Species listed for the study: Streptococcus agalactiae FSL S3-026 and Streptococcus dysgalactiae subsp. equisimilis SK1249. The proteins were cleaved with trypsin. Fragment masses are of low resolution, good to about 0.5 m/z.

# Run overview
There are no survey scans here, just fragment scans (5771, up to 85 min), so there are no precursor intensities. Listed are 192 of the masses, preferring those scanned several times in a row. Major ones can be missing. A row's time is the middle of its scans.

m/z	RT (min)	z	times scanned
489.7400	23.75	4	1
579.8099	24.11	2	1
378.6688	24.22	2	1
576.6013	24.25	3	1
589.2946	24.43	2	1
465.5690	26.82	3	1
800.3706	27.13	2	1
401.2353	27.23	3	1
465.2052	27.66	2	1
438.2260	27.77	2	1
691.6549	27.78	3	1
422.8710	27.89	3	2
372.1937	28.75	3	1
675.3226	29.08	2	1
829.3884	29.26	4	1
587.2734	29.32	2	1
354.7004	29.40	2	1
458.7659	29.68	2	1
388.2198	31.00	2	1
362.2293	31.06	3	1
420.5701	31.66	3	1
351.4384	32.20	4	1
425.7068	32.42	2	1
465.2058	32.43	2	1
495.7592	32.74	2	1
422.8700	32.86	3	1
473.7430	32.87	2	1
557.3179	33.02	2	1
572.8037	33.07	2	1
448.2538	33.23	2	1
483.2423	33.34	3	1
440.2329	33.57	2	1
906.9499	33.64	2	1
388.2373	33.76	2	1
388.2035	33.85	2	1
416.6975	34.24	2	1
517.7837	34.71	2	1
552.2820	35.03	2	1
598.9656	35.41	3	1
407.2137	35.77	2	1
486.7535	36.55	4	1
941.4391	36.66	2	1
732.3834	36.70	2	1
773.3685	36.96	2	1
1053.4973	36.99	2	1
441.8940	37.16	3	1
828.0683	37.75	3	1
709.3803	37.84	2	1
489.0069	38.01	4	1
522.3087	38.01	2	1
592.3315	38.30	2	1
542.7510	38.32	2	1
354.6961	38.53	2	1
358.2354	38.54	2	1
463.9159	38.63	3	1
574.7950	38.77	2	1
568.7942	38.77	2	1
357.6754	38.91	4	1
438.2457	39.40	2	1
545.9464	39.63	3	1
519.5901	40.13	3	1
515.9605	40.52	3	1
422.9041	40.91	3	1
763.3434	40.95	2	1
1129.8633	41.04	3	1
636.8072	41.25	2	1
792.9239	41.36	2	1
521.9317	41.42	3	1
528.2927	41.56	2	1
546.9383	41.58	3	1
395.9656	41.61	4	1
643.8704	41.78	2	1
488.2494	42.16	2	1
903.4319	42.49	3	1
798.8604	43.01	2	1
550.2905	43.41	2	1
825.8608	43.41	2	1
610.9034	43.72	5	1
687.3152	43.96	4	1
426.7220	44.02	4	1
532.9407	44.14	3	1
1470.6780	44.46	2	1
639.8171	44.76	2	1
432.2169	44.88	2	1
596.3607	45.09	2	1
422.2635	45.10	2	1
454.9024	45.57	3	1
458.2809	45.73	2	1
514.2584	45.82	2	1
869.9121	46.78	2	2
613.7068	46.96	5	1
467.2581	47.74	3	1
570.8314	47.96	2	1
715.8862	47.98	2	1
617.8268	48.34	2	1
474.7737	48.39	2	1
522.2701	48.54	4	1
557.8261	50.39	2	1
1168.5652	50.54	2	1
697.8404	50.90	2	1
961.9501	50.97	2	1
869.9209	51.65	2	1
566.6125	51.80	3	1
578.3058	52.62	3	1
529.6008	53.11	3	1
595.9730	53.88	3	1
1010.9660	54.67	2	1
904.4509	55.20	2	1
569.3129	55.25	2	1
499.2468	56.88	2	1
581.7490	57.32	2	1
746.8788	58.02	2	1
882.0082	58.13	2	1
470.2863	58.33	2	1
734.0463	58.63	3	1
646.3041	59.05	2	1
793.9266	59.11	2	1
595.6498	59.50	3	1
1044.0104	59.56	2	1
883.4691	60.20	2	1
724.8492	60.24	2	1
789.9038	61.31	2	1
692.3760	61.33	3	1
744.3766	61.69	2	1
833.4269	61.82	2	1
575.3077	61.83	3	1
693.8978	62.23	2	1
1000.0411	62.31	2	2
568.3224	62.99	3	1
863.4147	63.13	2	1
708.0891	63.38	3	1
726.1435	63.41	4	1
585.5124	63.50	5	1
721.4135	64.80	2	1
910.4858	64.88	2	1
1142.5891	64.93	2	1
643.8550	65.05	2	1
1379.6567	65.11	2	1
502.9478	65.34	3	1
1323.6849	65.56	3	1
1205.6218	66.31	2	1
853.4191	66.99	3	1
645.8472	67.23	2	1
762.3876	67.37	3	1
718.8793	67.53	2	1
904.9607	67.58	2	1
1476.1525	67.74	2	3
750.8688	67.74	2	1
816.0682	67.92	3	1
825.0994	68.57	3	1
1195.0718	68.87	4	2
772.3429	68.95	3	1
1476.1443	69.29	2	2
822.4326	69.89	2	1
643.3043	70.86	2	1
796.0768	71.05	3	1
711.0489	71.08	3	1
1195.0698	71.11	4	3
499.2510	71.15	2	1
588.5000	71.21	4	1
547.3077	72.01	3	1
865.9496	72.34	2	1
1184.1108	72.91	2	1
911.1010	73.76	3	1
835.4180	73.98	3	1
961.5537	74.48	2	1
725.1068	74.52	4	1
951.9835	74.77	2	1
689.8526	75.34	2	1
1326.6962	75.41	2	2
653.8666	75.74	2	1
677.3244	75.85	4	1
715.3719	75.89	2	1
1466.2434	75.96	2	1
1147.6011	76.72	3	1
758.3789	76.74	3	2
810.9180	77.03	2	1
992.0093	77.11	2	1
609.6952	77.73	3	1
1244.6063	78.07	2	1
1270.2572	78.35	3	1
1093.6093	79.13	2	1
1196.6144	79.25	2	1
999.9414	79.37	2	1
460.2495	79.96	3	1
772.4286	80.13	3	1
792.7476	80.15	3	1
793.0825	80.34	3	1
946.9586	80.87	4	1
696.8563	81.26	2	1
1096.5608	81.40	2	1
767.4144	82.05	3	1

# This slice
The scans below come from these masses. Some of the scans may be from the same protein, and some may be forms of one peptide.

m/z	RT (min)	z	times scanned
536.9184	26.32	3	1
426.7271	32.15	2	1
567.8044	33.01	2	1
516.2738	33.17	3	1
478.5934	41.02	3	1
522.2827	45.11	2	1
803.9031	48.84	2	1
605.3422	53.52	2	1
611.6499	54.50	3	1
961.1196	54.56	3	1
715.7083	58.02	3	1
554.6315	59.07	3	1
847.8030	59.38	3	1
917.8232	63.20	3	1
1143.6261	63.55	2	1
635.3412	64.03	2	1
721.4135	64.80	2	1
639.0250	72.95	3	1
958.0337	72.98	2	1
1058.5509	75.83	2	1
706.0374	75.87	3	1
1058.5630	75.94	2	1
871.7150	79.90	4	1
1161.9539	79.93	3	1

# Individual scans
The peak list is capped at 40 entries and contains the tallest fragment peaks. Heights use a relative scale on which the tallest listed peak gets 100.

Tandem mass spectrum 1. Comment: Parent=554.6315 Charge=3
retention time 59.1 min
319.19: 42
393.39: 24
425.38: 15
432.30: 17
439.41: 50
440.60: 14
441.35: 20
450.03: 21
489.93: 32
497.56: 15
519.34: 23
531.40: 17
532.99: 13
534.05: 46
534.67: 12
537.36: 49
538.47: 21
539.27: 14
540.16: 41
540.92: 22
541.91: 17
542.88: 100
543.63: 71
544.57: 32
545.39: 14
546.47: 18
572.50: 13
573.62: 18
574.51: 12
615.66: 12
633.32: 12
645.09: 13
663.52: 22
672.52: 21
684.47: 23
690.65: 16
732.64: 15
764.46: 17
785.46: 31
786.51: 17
Fragment ions: b7 2+ = 439.41, y4 = 537.36, b8 2+ = 489.93, y6 = 785.46, y6 2+ or b3 = 393.39, y4-H2O = 519.34, y5 = 684.47, y4 13C = 538.47, y7 2+ = 450.03, b6 = 764.46, y6 13C = 786.51, b10 2+ = 645.09, b5-H2O = 633.32
Top hit: YTKEEILTFYINK (prob. 99%)

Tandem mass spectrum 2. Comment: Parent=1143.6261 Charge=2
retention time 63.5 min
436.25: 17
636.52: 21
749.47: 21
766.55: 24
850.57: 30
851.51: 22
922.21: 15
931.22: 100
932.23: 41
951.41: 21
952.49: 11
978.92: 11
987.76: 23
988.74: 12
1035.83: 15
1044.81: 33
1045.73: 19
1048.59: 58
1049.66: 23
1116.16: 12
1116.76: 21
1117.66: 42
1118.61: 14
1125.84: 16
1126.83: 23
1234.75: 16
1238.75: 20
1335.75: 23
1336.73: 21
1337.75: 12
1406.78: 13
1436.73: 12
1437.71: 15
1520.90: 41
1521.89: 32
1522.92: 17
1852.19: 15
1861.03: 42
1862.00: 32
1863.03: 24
Fragment ions: y19 2+ = 931.22, y10 = 1048.59, y11-H2O = 1117.66, y19 = 1861.03, y15 = 1520.90, y21 2+ = 1044.81, y19 13C = 1862.00, y15 13C = 1521.89, y8 = 850.57, b8 = 766.55, y13 or b14 = 1335.75, y20 2+ = 987.76, y10 13C = 1049.66, y9 or b10 = 951.41, y7 or b8-NH3 = 749.47, y6 = 636.52, b13 = 1238.75, y4 = 436.25, y12 = 1234.75, y21-H2O 2+ = 1035.83, y19-H2O 2+ = 922.21, y14 = 1406.78, b15 = 1436.73
Top hit: VVNLPSGVNATVSPTTITVTMGK (prob. 99%)

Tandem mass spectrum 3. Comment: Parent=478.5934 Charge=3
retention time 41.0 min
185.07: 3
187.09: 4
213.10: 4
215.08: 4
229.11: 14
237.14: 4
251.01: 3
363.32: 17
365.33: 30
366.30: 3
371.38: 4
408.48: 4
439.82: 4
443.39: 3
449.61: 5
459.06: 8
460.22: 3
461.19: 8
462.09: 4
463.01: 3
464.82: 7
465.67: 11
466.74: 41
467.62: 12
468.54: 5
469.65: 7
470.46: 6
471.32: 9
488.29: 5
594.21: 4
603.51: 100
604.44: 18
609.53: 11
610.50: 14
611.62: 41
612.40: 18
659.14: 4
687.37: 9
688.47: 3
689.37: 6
Fragment ions: -
Top hit: no peptide assigned

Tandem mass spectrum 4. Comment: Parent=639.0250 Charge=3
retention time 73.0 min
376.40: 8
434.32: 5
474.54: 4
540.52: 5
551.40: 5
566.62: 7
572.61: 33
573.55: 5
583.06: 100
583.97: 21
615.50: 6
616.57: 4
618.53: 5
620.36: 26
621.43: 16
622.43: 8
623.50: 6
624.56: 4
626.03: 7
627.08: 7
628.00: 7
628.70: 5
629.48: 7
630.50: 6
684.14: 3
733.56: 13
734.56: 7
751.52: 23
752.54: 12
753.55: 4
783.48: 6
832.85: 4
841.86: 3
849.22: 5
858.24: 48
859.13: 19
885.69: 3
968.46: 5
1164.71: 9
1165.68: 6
Fragment ions: y11 2+ = 583.06, y16 2+ = 858.24, b6-H2O = 620.36, b7 = 751.52, b7-H2O = 733.56, b7 13C = 752.54, y11 = 1164.71, b7 2+ = 376.40, y7 = 783.48, y11 13C = 1165.68, y9 = 968.46, y4 = 434.32, b9 2+ = 474.54, b13 2+ = 684.14
Top hit: TVPINLIPVGQFSDSISK (prob. 90%)

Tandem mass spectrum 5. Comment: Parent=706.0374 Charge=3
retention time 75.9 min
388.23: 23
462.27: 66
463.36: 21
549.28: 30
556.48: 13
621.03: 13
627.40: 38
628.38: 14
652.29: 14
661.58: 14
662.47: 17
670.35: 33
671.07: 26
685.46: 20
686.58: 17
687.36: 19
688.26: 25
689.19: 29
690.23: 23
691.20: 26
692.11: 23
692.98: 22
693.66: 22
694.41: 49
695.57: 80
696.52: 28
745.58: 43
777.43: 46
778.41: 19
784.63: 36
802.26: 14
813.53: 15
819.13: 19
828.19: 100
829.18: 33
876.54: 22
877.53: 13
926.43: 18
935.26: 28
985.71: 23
Fragment ions: b16 2+ = 828.19, y4 = 462.27, y7 = 777.43, y14 2+ = 745.58, b6 = 627.40, b15 2+ = 784.63, b13 2+ = 670.35, y5 = 549.28, b18 2+ = 935.26, b19 2+ = 985.71, y8 = 876.54, y4 13C = 463.36, b16-H2O 2+ = 819.13, y7 13C = 778.41, y6 = 662.47, b8 = 813.53, y15 2+ = 802.26, b13-H2O 2+ = 661.58, y12 2+ = 652.29, b6 13C = 628.38, y8 13C = 877.53, b11 2+ = 556.48, b12 2+ = 621.03
Top hit: EALEAISVINAEVDISDVTK (prob. 90%)

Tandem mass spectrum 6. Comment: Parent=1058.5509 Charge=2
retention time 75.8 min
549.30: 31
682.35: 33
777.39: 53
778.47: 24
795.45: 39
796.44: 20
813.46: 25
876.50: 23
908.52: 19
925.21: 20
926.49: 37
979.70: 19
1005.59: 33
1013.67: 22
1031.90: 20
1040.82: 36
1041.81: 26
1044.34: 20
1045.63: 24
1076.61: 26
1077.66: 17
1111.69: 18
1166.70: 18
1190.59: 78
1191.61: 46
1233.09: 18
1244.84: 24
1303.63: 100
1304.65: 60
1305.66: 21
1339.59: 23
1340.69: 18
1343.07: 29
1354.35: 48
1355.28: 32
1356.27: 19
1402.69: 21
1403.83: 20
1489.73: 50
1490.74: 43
Same neutral mass as scan 5, in a different charge state and at about the same time. Recurring here: that scan's b8, y5, y7 and y8.
Fragment ions: y12 = 1303.63, y11 = 1190.59, y12 13C = 1304.65, y7 = 777.39, y14 = 1489.73, y11 13C = 1191.61, y14 13C = 1490.74, b8-H2O = 795.45, b9 = 926.49, y9 = 1005.59, y5 = 549.30, y10 = 1076.61, b8 = 813.46, y7 13C = 778.47, b13 = 1339.59, y8 = 876.50, y13 = 1402.69, y13 13C = 1403.83, b8-H2O 13C = 796.44, b9-H2O = 908.52, b11 = 1111.69, b13 13C = 1340.69, y10 13C = 1077.66
Top hit: EALEAISVINAEVDISDVTK (prob. 90%)

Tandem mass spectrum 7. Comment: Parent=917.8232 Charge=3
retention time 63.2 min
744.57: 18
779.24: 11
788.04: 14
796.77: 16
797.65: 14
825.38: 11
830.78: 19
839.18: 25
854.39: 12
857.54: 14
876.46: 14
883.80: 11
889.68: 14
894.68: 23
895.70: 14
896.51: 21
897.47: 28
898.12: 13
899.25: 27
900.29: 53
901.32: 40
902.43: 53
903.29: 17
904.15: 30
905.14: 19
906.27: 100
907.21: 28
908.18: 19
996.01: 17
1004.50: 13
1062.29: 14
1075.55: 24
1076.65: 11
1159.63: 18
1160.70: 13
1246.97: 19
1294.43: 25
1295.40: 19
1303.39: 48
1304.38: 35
Fragment ions: b25 2+ = 1303.39, b18 2+ = 897.47, y16 2+ = 839.18, b10 = 1075.55, b24 2+ = 1246.97, y6 = 744.57, y11 = 1159.63, b15 2+ = 796.77, y7 = 857.54, b20 2+ = 1004.50, y11 13C = 1160.70, b17 2+ = 854.39, b16 2+ = 825.38, b10 13C = 1076.65
Top hit: ILGAAWHNLVSSNTQGGSTLDQQLIK (prob. 90%)

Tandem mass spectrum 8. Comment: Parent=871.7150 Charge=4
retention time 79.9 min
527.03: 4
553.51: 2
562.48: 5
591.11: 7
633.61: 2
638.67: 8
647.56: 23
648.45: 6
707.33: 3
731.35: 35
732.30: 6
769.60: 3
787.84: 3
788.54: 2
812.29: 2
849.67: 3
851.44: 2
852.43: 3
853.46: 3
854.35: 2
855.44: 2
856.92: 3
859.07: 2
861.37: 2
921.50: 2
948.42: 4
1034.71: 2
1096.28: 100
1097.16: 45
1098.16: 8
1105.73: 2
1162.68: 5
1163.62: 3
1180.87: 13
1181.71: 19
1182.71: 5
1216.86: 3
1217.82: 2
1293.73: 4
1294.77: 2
Fragment ions: y19 2+ = 1096.28, y19 3+ = 731.35, b13 2+ = 647.56, b12 = 1180.87, b13-H2O 2+ = 638.67, y5 = 562.48, b13 = 1293.73, y22 2+ = 1216.86, b13 13C = 1294.77, b10-H2O = 1034.71, b11-H2O = 1105.73, y7 = 788.54
Top hit: ELSIAQLALLAGIPQAPTQYDPYKNPESAQTR (prob. 60%); or other (prob. 40%)

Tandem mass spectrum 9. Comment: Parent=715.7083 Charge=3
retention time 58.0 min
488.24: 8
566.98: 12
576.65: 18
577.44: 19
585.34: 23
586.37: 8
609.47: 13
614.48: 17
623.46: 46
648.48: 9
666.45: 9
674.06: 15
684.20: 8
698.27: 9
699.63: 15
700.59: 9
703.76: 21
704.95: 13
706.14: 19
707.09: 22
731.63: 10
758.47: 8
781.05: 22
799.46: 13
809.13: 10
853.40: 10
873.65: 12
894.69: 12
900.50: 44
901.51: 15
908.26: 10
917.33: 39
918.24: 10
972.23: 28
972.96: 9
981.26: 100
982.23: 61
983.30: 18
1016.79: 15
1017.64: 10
Fragment ions: y18 2+ = 981.26, b12 2+ = 623.46, y8 = 900.50, y16 2+ = 917.33, y5 = 585.34, b15 2+ = 781.05, b12-H2O 2+ = 614.48, b13 2+ = 674.06, y19 2+ = 1016.79, y8 13C = 901.51, y7 = 799.46, b11 2+ = 566.98, y15 2+ = 873.65, b14 2+ = 731.63, y14 2+ = 809.13, y6-H2O = 666.45, y13 2+ = 758.47, y5 13C = 586.37, y4 = 488.24
Top hit: IAGASETYTHTLTDVPIDIK (prob. 99%)

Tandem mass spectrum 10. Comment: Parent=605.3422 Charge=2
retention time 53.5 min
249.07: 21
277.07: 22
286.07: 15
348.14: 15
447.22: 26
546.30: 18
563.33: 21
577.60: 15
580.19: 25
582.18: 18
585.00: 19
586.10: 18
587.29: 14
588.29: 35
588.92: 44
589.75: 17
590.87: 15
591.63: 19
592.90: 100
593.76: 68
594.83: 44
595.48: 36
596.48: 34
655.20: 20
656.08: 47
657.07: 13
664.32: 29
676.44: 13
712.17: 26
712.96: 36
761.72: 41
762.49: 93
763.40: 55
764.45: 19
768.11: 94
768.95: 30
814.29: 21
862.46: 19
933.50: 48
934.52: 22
Fragment ions: y7 = 763.40, y9 = 933.50, y6 = 664.32, b4 = 447.22, b2 = 277.07, y9 13C = 934.52, y5 = 563.33, a2 = 249.07, y7 13C = 764.45, y8 = 862.46, b5 = 546.30, b3 = 348.14
Top hit: LYAVVTITDSK (prob. 99%)

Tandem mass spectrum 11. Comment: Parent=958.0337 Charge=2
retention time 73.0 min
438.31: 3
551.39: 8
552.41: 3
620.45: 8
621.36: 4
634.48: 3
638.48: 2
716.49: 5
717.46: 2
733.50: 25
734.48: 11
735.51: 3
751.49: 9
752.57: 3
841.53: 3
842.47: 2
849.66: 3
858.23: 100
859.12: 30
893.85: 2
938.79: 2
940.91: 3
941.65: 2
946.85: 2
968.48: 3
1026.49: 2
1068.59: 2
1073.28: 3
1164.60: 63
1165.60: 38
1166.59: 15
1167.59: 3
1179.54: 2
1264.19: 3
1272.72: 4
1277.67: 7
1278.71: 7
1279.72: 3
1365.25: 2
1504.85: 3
Same neutral mass as scan 4, in a different charge state and at about the same time. Recurring here: that scan's b7, y9, y11 and y16 2+.
Fragment ions: y16 2+ = 858.23, y11 = 1164.60, y11 13C = 1165.60, b7-H2O = 733.50, b7 = 751.49, b6-H2O = 620.45, y12 = 1277.67, y12 13C = 1278.71, b7 13C = 752.57, b12 = 1279.72, y9 = 968.48, y14 = 1504.85, b6 = 638.48
Top hit: TVPINLIPVGQFSDSISK (prob. 90%)

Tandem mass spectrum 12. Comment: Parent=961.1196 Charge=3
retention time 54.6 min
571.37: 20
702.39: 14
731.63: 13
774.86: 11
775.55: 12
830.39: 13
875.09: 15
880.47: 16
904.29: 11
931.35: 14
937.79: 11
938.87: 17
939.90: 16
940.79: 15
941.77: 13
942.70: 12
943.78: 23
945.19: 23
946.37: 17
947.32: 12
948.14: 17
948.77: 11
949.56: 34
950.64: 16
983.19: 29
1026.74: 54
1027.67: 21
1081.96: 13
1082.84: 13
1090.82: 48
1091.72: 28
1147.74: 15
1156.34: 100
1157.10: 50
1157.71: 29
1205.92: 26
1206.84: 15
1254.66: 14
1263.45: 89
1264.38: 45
Fragment ions: y22 2+ = 1156.34, y24 2+ = 1263.45, y20 2+ = 1026.74, y21 2+ = 1090.82, y19 2+ = 983.19, y23 2+ = 1205.92, b6 = 571.37, y17 2+ = 875.09, b7 = 702.39, y14 2+ = 731.63, b8 = 830.39, y15 2+ = 774.86
Top hit: GDAIDVMQSSESISGTTNSITDSHTSIK (prob. 90%)

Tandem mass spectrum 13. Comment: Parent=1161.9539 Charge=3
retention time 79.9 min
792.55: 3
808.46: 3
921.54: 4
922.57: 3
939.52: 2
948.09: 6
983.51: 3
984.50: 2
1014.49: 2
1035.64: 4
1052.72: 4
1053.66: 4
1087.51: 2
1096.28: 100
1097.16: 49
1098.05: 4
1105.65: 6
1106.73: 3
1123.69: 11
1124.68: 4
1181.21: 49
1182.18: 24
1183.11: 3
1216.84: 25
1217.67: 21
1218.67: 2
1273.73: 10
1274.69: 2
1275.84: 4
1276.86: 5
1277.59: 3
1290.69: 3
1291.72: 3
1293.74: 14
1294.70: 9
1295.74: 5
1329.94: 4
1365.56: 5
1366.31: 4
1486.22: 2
Fragment ions: y19 2+ = 1096.28, y21 2+ = 1181.21, y22 2+ = 1216.84, b13 = 1293.74, b11 = 1123.69, b13 13C = 1294.70, b11-H2O = 1105.65, b13-NH3 = 1276.86, b9-H2O = 921.54, b10 = 1052.72, b13-H2O = 1275.84, b10-NH3 = 1035.64, b11 13C = 1124.68, y24 2+ = 1329.94, b24 2+ = 1291.72, y17 2+ = 983.51, y11 = 1290.69, b8-H2O = 808.46, b9 = 939.52
Top hit: ELSIAQLALLAGIPQAPTQYDPYKNPESAQTR (prob. 90%)

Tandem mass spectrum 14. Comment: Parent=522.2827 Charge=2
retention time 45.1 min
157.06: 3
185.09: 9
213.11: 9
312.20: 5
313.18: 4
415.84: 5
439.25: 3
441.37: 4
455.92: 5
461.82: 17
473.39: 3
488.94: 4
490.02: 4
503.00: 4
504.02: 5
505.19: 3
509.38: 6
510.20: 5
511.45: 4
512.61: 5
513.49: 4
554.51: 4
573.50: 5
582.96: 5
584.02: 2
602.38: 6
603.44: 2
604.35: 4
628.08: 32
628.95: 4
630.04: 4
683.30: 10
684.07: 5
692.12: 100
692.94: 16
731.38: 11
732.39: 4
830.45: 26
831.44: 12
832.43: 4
Fragment ions: y6 = 830.45, y6 13C = 831.44, y5 = 731.38, b2 = 213.11, a2 = 185.09, y4 = 602.38, y6 2+ = 415.84, b3 = 312.20, b4 = 441.37, y5 13C = 732.39, b5 = 604.35, y3 = 439.25, y1-H2O = 157.06, y4 13C = 603.44
Top hit: VLVEYYTR isolated at M+1 (prob. 98%)

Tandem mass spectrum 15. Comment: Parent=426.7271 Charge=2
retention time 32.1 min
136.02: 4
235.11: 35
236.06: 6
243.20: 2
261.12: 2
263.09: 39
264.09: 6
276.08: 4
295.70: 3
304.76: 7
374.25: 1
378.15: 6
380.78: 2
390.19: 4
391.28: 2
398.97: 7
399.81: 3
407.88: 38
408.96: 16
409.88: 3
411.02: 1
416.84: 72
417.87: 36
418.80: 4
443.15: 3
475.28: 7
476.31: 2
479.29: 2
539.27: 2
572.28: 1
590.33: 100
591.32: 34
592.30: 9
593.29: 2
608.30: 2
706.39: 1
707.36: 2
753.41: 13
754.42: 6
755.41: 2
Fragment ions: y5 = 590.33, b2 = 263.09, a2 = 235.11, y5 13C = 591.32, y6 = 753.41, y6 13C = 754.42, imm. Y = 136.02, y5 2+ = 295.70, b4 = 479.29, y2 = 261.12, b6 = 706.39, y3 = 374.25
Top hit: VYSEINK (prob. 75%); or other (prob. 25%)

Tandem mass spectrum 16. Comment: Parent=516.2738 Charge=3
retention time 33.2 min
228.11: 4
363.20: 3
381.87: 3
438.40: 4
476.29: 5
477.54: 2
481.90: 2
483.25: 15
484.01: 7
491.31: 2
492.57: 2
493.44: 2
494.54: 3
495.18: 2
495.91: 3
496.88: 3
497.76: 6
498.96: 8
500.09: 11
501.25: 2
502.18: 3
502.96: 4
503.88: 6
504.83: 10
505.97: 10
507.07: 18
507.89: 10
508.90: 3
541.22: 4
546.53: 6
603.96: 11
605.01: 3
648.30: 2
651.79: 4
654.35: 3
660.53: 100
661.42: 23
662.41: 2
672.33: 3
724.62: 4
Fragment ions: y11 2+ = 660.53, y12 3+ = 483.25, y10 2+ = 603.96, b9-H2O 2+ = 505.97, y12 2+ = 724.62, y8 2+ = 502.96, b2 = 228.11, y6 2+ = 381.87, b6 = 672.33, y5 = 648.30
Top hit: VKLDSEINEDTRK (prob. 99%)

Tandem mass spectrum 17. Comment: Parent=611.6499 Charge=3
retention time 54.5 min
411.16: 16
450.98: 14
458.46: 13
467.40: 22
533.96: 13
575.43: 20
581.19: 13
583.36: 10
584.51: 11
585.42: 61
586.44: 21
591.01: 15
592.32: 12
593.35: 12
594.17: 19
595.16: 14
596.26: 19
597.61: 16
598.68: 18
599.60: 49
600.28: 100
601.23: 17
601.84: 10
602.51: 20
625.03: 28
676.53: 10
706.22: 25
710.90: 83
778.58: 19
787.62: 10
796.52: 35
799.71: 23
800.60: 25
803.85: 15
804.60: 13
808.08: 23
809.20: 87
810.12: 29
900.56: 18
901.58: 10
Compared with scan 9, this peptide measures about 312.18 Da lighter. The peaks in common include scan 9's y5, y8 and y14 2+. Moved by the same mass, divided by the ion's charge: that scan's b12 2+ to 467.40 (b8 2+ here), b14 2+ to 575.43 (b10 2+ here), b15 2+ to 625.03 (b11 2+ here).
Fragment ions: y14 2+ = 809.20, y5 = 585.42, b11 2+ = 625.03, b8 2+ = 467.40, y5 13C = 586.44, b10 2+ = 575.43, y8 = 900.56, y8 2+ = 450.98, b14 2+ = 787.62, y8 13C = 901.58
Top hit: SETYTHTLTDVPIDIK (prob. 99%)

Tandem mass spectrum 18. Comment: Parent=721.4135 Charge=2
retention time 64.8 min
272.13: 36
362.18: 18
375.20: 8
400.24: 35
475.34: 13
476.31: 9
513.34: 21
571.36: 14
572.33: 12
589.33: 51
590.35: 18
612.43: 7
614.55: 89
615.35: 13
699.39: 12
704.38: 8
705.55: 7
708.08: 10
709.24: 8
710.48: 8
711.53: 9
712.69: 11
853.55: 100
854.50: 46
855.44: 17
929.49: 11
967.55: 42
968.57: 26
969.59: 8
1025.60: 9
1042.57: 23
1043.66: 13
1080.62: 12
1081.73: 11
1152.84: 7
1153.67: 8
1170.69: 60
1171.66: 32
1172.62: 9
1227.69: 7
Fragment ions: y8 = 853.55, y11 2+ = 614.55, b11 = 1170.69, b5 = 589.33, y8 13C = 854.50, y9 = 967.55, y2 = 272.13, y3 = 400.24, b11 13C = 1171.66, y9 13C = 968.57, b10 = 1042.57, y4 = 513.34, b5 13C = 590.35, b3 = 362.18, b5-H2O = 571.36, b10 13C = 1043.66, b4 = 475.34, y6 = 699.39, y10 = 1080.62, b9 = 929.49, precursor-H2O 2+ = 712.69, b10-NH3 = 1025.60, b11-NH3 = 1153.67, y5 = 612.43, y11 = 1227.69, b11-H2O = 1152.84
Top hit: TIFINPGSVLQPR (prob. 99%)

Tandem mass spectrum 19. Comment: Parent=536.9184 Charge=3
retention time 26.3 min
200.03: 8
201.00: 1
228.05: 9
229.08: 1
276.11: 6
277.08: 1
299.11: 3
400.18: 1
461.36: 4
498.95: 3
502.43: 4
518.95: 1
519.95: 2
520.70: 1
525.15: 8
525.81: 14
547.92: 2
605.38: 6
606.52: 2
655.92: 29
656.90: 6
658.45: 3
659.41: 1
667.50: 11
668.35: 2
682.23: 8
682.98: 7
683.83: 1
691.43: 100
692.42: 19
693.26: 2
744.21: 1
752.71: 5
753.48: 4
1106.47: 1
Fragment ions: -
Top hit: not identified

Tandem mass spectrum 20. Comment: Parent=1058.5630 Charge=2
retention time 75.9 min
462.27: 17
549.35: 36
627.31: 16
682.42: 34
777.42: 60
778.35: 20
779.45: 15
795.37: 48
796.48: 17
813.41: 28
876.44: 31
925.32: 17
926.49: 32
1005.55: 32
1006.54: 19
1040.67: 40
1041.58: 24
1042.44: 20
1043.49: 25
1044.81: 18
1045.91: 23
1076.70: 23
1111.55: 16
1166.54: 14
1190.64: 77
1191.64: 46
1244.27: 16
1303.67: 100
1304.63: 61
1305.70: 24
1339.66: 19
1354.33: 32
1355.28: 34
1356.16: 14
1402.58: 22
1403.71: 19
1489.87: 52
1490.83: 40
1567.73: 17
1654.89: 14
The same neutral mass as scan 5, at another charge and at about the same time. Shared peaks include that scan's b6, b8, y4, y5, y7 and y8.
Fragment ions: y12 = 1303.67, y11 = 1190.64, y12 13C = 1304.63, y7 = 777.42, y14 = 1489.87, b8-H2O = 795.37, y11 13C = 1191.64, y14 13C = 1490.83, b10 = 1040.67, y5 = 549.35, y9 = 1005.55, b9 = 926.49, y8 = 876.44, b8 = 813.41, b10 13C = 1041.58, y10 = 1076.70, y13 = 1402.58, y7 13C = 778.35, y9 13C = 1006.54, b13 = 1339.66, y13 13C = 1403.71, y4 = 462.27, b8-H2O 13C = 796.48, b15 = 1567.73, b11 = 1111.55, b6 = 627.31, b16 = 1654.89
Top hit: EALEAISVINAEVDISDVTK (prob. 99%)

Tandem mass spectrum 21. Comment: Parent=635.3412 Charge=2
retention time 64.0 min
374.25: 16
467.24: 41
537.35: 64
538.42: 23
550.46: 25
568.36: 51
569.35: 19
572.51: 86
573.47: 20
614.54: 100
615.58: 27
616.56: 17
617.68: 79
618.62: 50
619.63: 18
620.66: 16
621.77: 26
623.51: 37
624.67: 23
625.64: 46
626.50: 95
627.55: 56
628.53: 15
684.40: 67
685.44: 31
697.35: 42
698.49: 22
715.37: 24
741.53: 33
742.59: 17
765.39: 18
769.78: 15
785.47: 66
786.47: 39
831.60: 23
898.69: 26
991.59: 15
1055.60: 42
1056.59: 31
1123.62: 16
Against scan 1, the neutral mass is about 392.20 Da lighter. Shared peaks include scan 1's y4, y5 and y6.
Fragment ions: precursor-H2O 2+ = 626.50, y5 = 684.40, y6 = 785.47, y4 = 537.35, b5-H2O = 568.36, b4-H2O = 467.24, y6 13C = 786.47, y5 13C = 685.44, y7 = 898.69, b6-H2O = 715.37, y4 13C = 538.42, b5-H2O 13C = 569.35, y3 = 374.25, b9 = 1123.62, b8-H2O = 991.59
Top hit: EEILTFYINK (prob. 99%)

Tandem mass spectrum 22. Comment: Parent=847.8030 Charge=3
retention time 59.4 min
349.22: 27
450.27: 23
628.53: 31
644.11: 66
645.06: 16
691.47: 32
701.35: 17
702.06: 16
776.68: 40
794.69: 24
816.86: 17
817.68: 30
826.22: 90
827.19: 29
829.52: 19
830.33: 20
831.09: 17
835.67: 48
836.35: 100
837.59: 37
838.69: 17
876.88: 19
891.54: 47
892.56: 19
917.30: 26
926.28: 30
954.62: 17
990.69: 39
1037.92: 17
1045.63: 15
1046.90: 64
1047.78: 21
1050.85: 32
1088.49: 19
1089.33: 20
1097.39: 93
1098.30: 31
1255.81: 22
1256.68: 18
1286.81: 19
Fragment ions: b21 2+ = 1097.39, b16 2+ = 826.22, y12 2+ = 644.11, b20 2+ = 1046.90, y8 = 891.54, b15 2+ = 776.68, y9 = 990.69, y6 = 691.47, b12 2+ = 628.53, b18 2+ = 926.28, y3 = 349.22, y15 2+ = 794.69, y4 = 450.27, b12 = 1255.81, y12 = 1286.81, y8 13C = 892.56, b17 2+ = 876.88, b12 13C = 1256.68, y13 2+ = 701.35, b9 = 954.62
Top hit: KINLSANNVSVDPAQVTVQLTTTK (prob. 90%)

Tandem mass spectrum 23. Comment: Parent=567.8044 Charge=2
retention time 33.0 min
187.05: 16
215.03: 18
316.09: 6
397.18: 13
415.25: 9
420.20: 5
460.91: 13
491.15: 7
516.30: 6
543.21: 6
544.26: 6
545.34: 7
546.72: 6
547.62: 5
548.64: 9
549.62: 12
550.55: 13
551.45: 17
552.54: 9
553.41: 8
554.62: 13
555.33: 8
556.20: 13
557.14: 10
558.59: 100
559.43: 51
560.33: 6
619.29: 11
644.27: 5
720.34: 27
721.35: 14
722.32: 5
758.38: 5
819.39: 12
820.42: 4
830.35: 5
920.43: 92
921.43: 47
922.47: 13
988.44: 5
Fragment ions: precursor-H2O 2+ = 558.59, y6 = 720.34, y6 13C = 721.35, b4-H2O = 397.18, y7 = 819.39, y5 = 619.29, b4 = 415.25, y4 = 491.15, b3 = 316.09, b5 = 516.30, b7 = 758.38, b6 = 644.27, b9 = 988.44, y7 13C = 820.42
Top hit: ISDVTKNTEK (prob. 99%)

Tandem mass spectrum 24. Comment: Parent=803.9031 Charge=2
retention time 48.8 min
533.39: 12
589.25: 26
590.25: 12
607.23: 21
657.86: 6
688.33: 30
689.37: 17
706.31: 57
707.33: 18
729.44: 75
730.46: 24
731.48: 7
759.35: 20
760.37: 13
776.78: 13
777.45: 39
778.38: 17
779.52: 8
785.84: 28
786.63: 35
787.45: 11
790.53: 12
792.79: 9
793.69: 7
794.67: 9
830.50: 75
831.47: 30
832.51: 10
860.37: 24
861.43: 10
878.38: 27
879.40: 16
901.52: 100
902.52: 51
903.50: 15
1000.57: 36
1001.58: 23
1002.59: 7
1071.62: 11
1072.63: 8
Fragment ions: y9 = 901.52, y7 = 729.44, y8 = 830.50, b6 = 706.31, y9 13C = 902.52, b7 = 777.45, y10 = 1000.57, y8 13C = 831.47, b6-H2O = 688.33, b8 = 878.38, b5-H2O = 589.25, y7 13C = 730.46, b8-H2O = 860.37, y10 13C = 1001.58, b5 = 607.23, b7-H2O = 759.35, b6 13C = 707.33, b7 13C = 778.38, b8 13C = 879.40, y5 = 533.39, y11 = 1071.62, b8-H2O 13C = 861.43, y11 13C = 1072.63, y13 2+ = 657.86
Top hit: EYDQAVATPVTDGLK (prob. 99%)

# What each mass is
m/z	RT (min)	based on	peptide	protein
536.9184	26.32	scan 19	unknown	-
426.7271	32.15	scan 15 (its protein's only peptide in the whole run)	VYSEINK (uncertain)	Polyketide synthase (A0A7V8D5T4), if the peptide is right (rests on one peptide)
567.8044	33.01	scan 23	ISDVTKNTEK	YbbR-like domain-containing protein (A0A853P4P8)
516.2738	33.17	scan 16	VKLDSEINEDTRK	YbbR-like domain-containing protein (A0A853P4P8)
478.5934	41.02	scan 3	unknown	-
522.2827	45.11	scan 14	VLVEYYTR isolated at M+1	Phosphoesterase (A0AAN2PW34)
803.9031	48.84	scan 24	EYDQAVATPVTDGLK	ponA
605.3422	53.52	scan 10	LYAVVTITDSK	Phosphoesterase (A0AAN2PW34)
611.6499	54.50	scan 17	SETYTHTLTDVPIDIK	YbbR-like domain-containing protein (A0A853P4P8)
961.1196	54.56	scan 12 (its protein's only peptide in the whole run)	GDAIDVMQSSESISGTTNSITDSHTSIK	Lysozyme family protein (A0AAW6XVQ6) (rests on one peptide)
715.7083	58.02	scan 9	IAGASETYTHTLTDVPIDIK	YbbR-like domain-containing protein (A0A853P4P8)
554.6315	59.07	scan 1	YTKEEILTFYINK	ponA
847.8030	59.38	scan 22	KINLSANNVSVDPAQVTVQLTTTK	YbbR-like domain-containing protein (A0A853P4P8)
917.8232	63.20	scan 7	ILGAAWHNLVSSNTQGGSTLDQQLIK	ponA
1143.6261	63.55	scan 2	VVNLPSGVNATVSPTTITVTMGK	YbbR-like domain-containing protein (A0A853P4P8)
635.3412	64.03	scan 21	EEILTFYINK	ponA
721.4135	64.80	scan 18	TIFINPGSVLQPR	Phosphoesterase (A0AAN2PW34)
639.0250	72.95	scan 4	TVPINLIPVGQFSDSISK	YbbR-like domain-containing protein (A0A853P4P8)
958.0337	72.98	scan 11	TVPINLIPVGQFSDSISK	YbbR-like domain-containing protein (A0A853P4P8)
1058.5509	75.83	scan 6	EALEAISVINAEVDISDVTK	YbbR-like domain-containing protein (A0A853P4P8)
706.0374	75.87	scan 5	EALEAISVINAEVDISDVTK	YbbR-like domain-containing protein (A0A853P4P8)
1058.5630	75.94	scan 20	EALEAISVINAEVDISDVTK	YbbR-like domain-containing protein (A0A853P4P8)
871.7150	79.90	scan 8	ELSIAQLALLAGIPQAPTQYDPYKNPESAQTR (uncertain)	ponA, if the peptide is right
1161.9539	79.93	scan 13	ELSIAQLALLAGIPQAPTQYDPYKNPESAQTR	ponA

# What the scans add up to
- Scans 1, 7, 13, 21 and 24: 5 peptides of Pencillin binding protein 1a (ponA, Q8VP61). These scans cover residues 109-134, 164-176, 200-231 and 249-263 of its 748 residues. Scan 8 may belong here too.
- Scans 2, 4, 5, 6, 9, 11, 16, 17, 20, 22 and 23: 8 peptides of YbbR-like domain-containing protein (AX245_04555, A0A853P4P8). These scans cover residues 39-58, 83-95, 116-138, 237-254 and 271-318 of its 319 residues.
- Scans 10, 14 and 18: 3 peptides of Phosphoesterase (WA45_10975, A0AAN2PW34). These scans cover residues 122-134 and 141-159 of its 173 residues.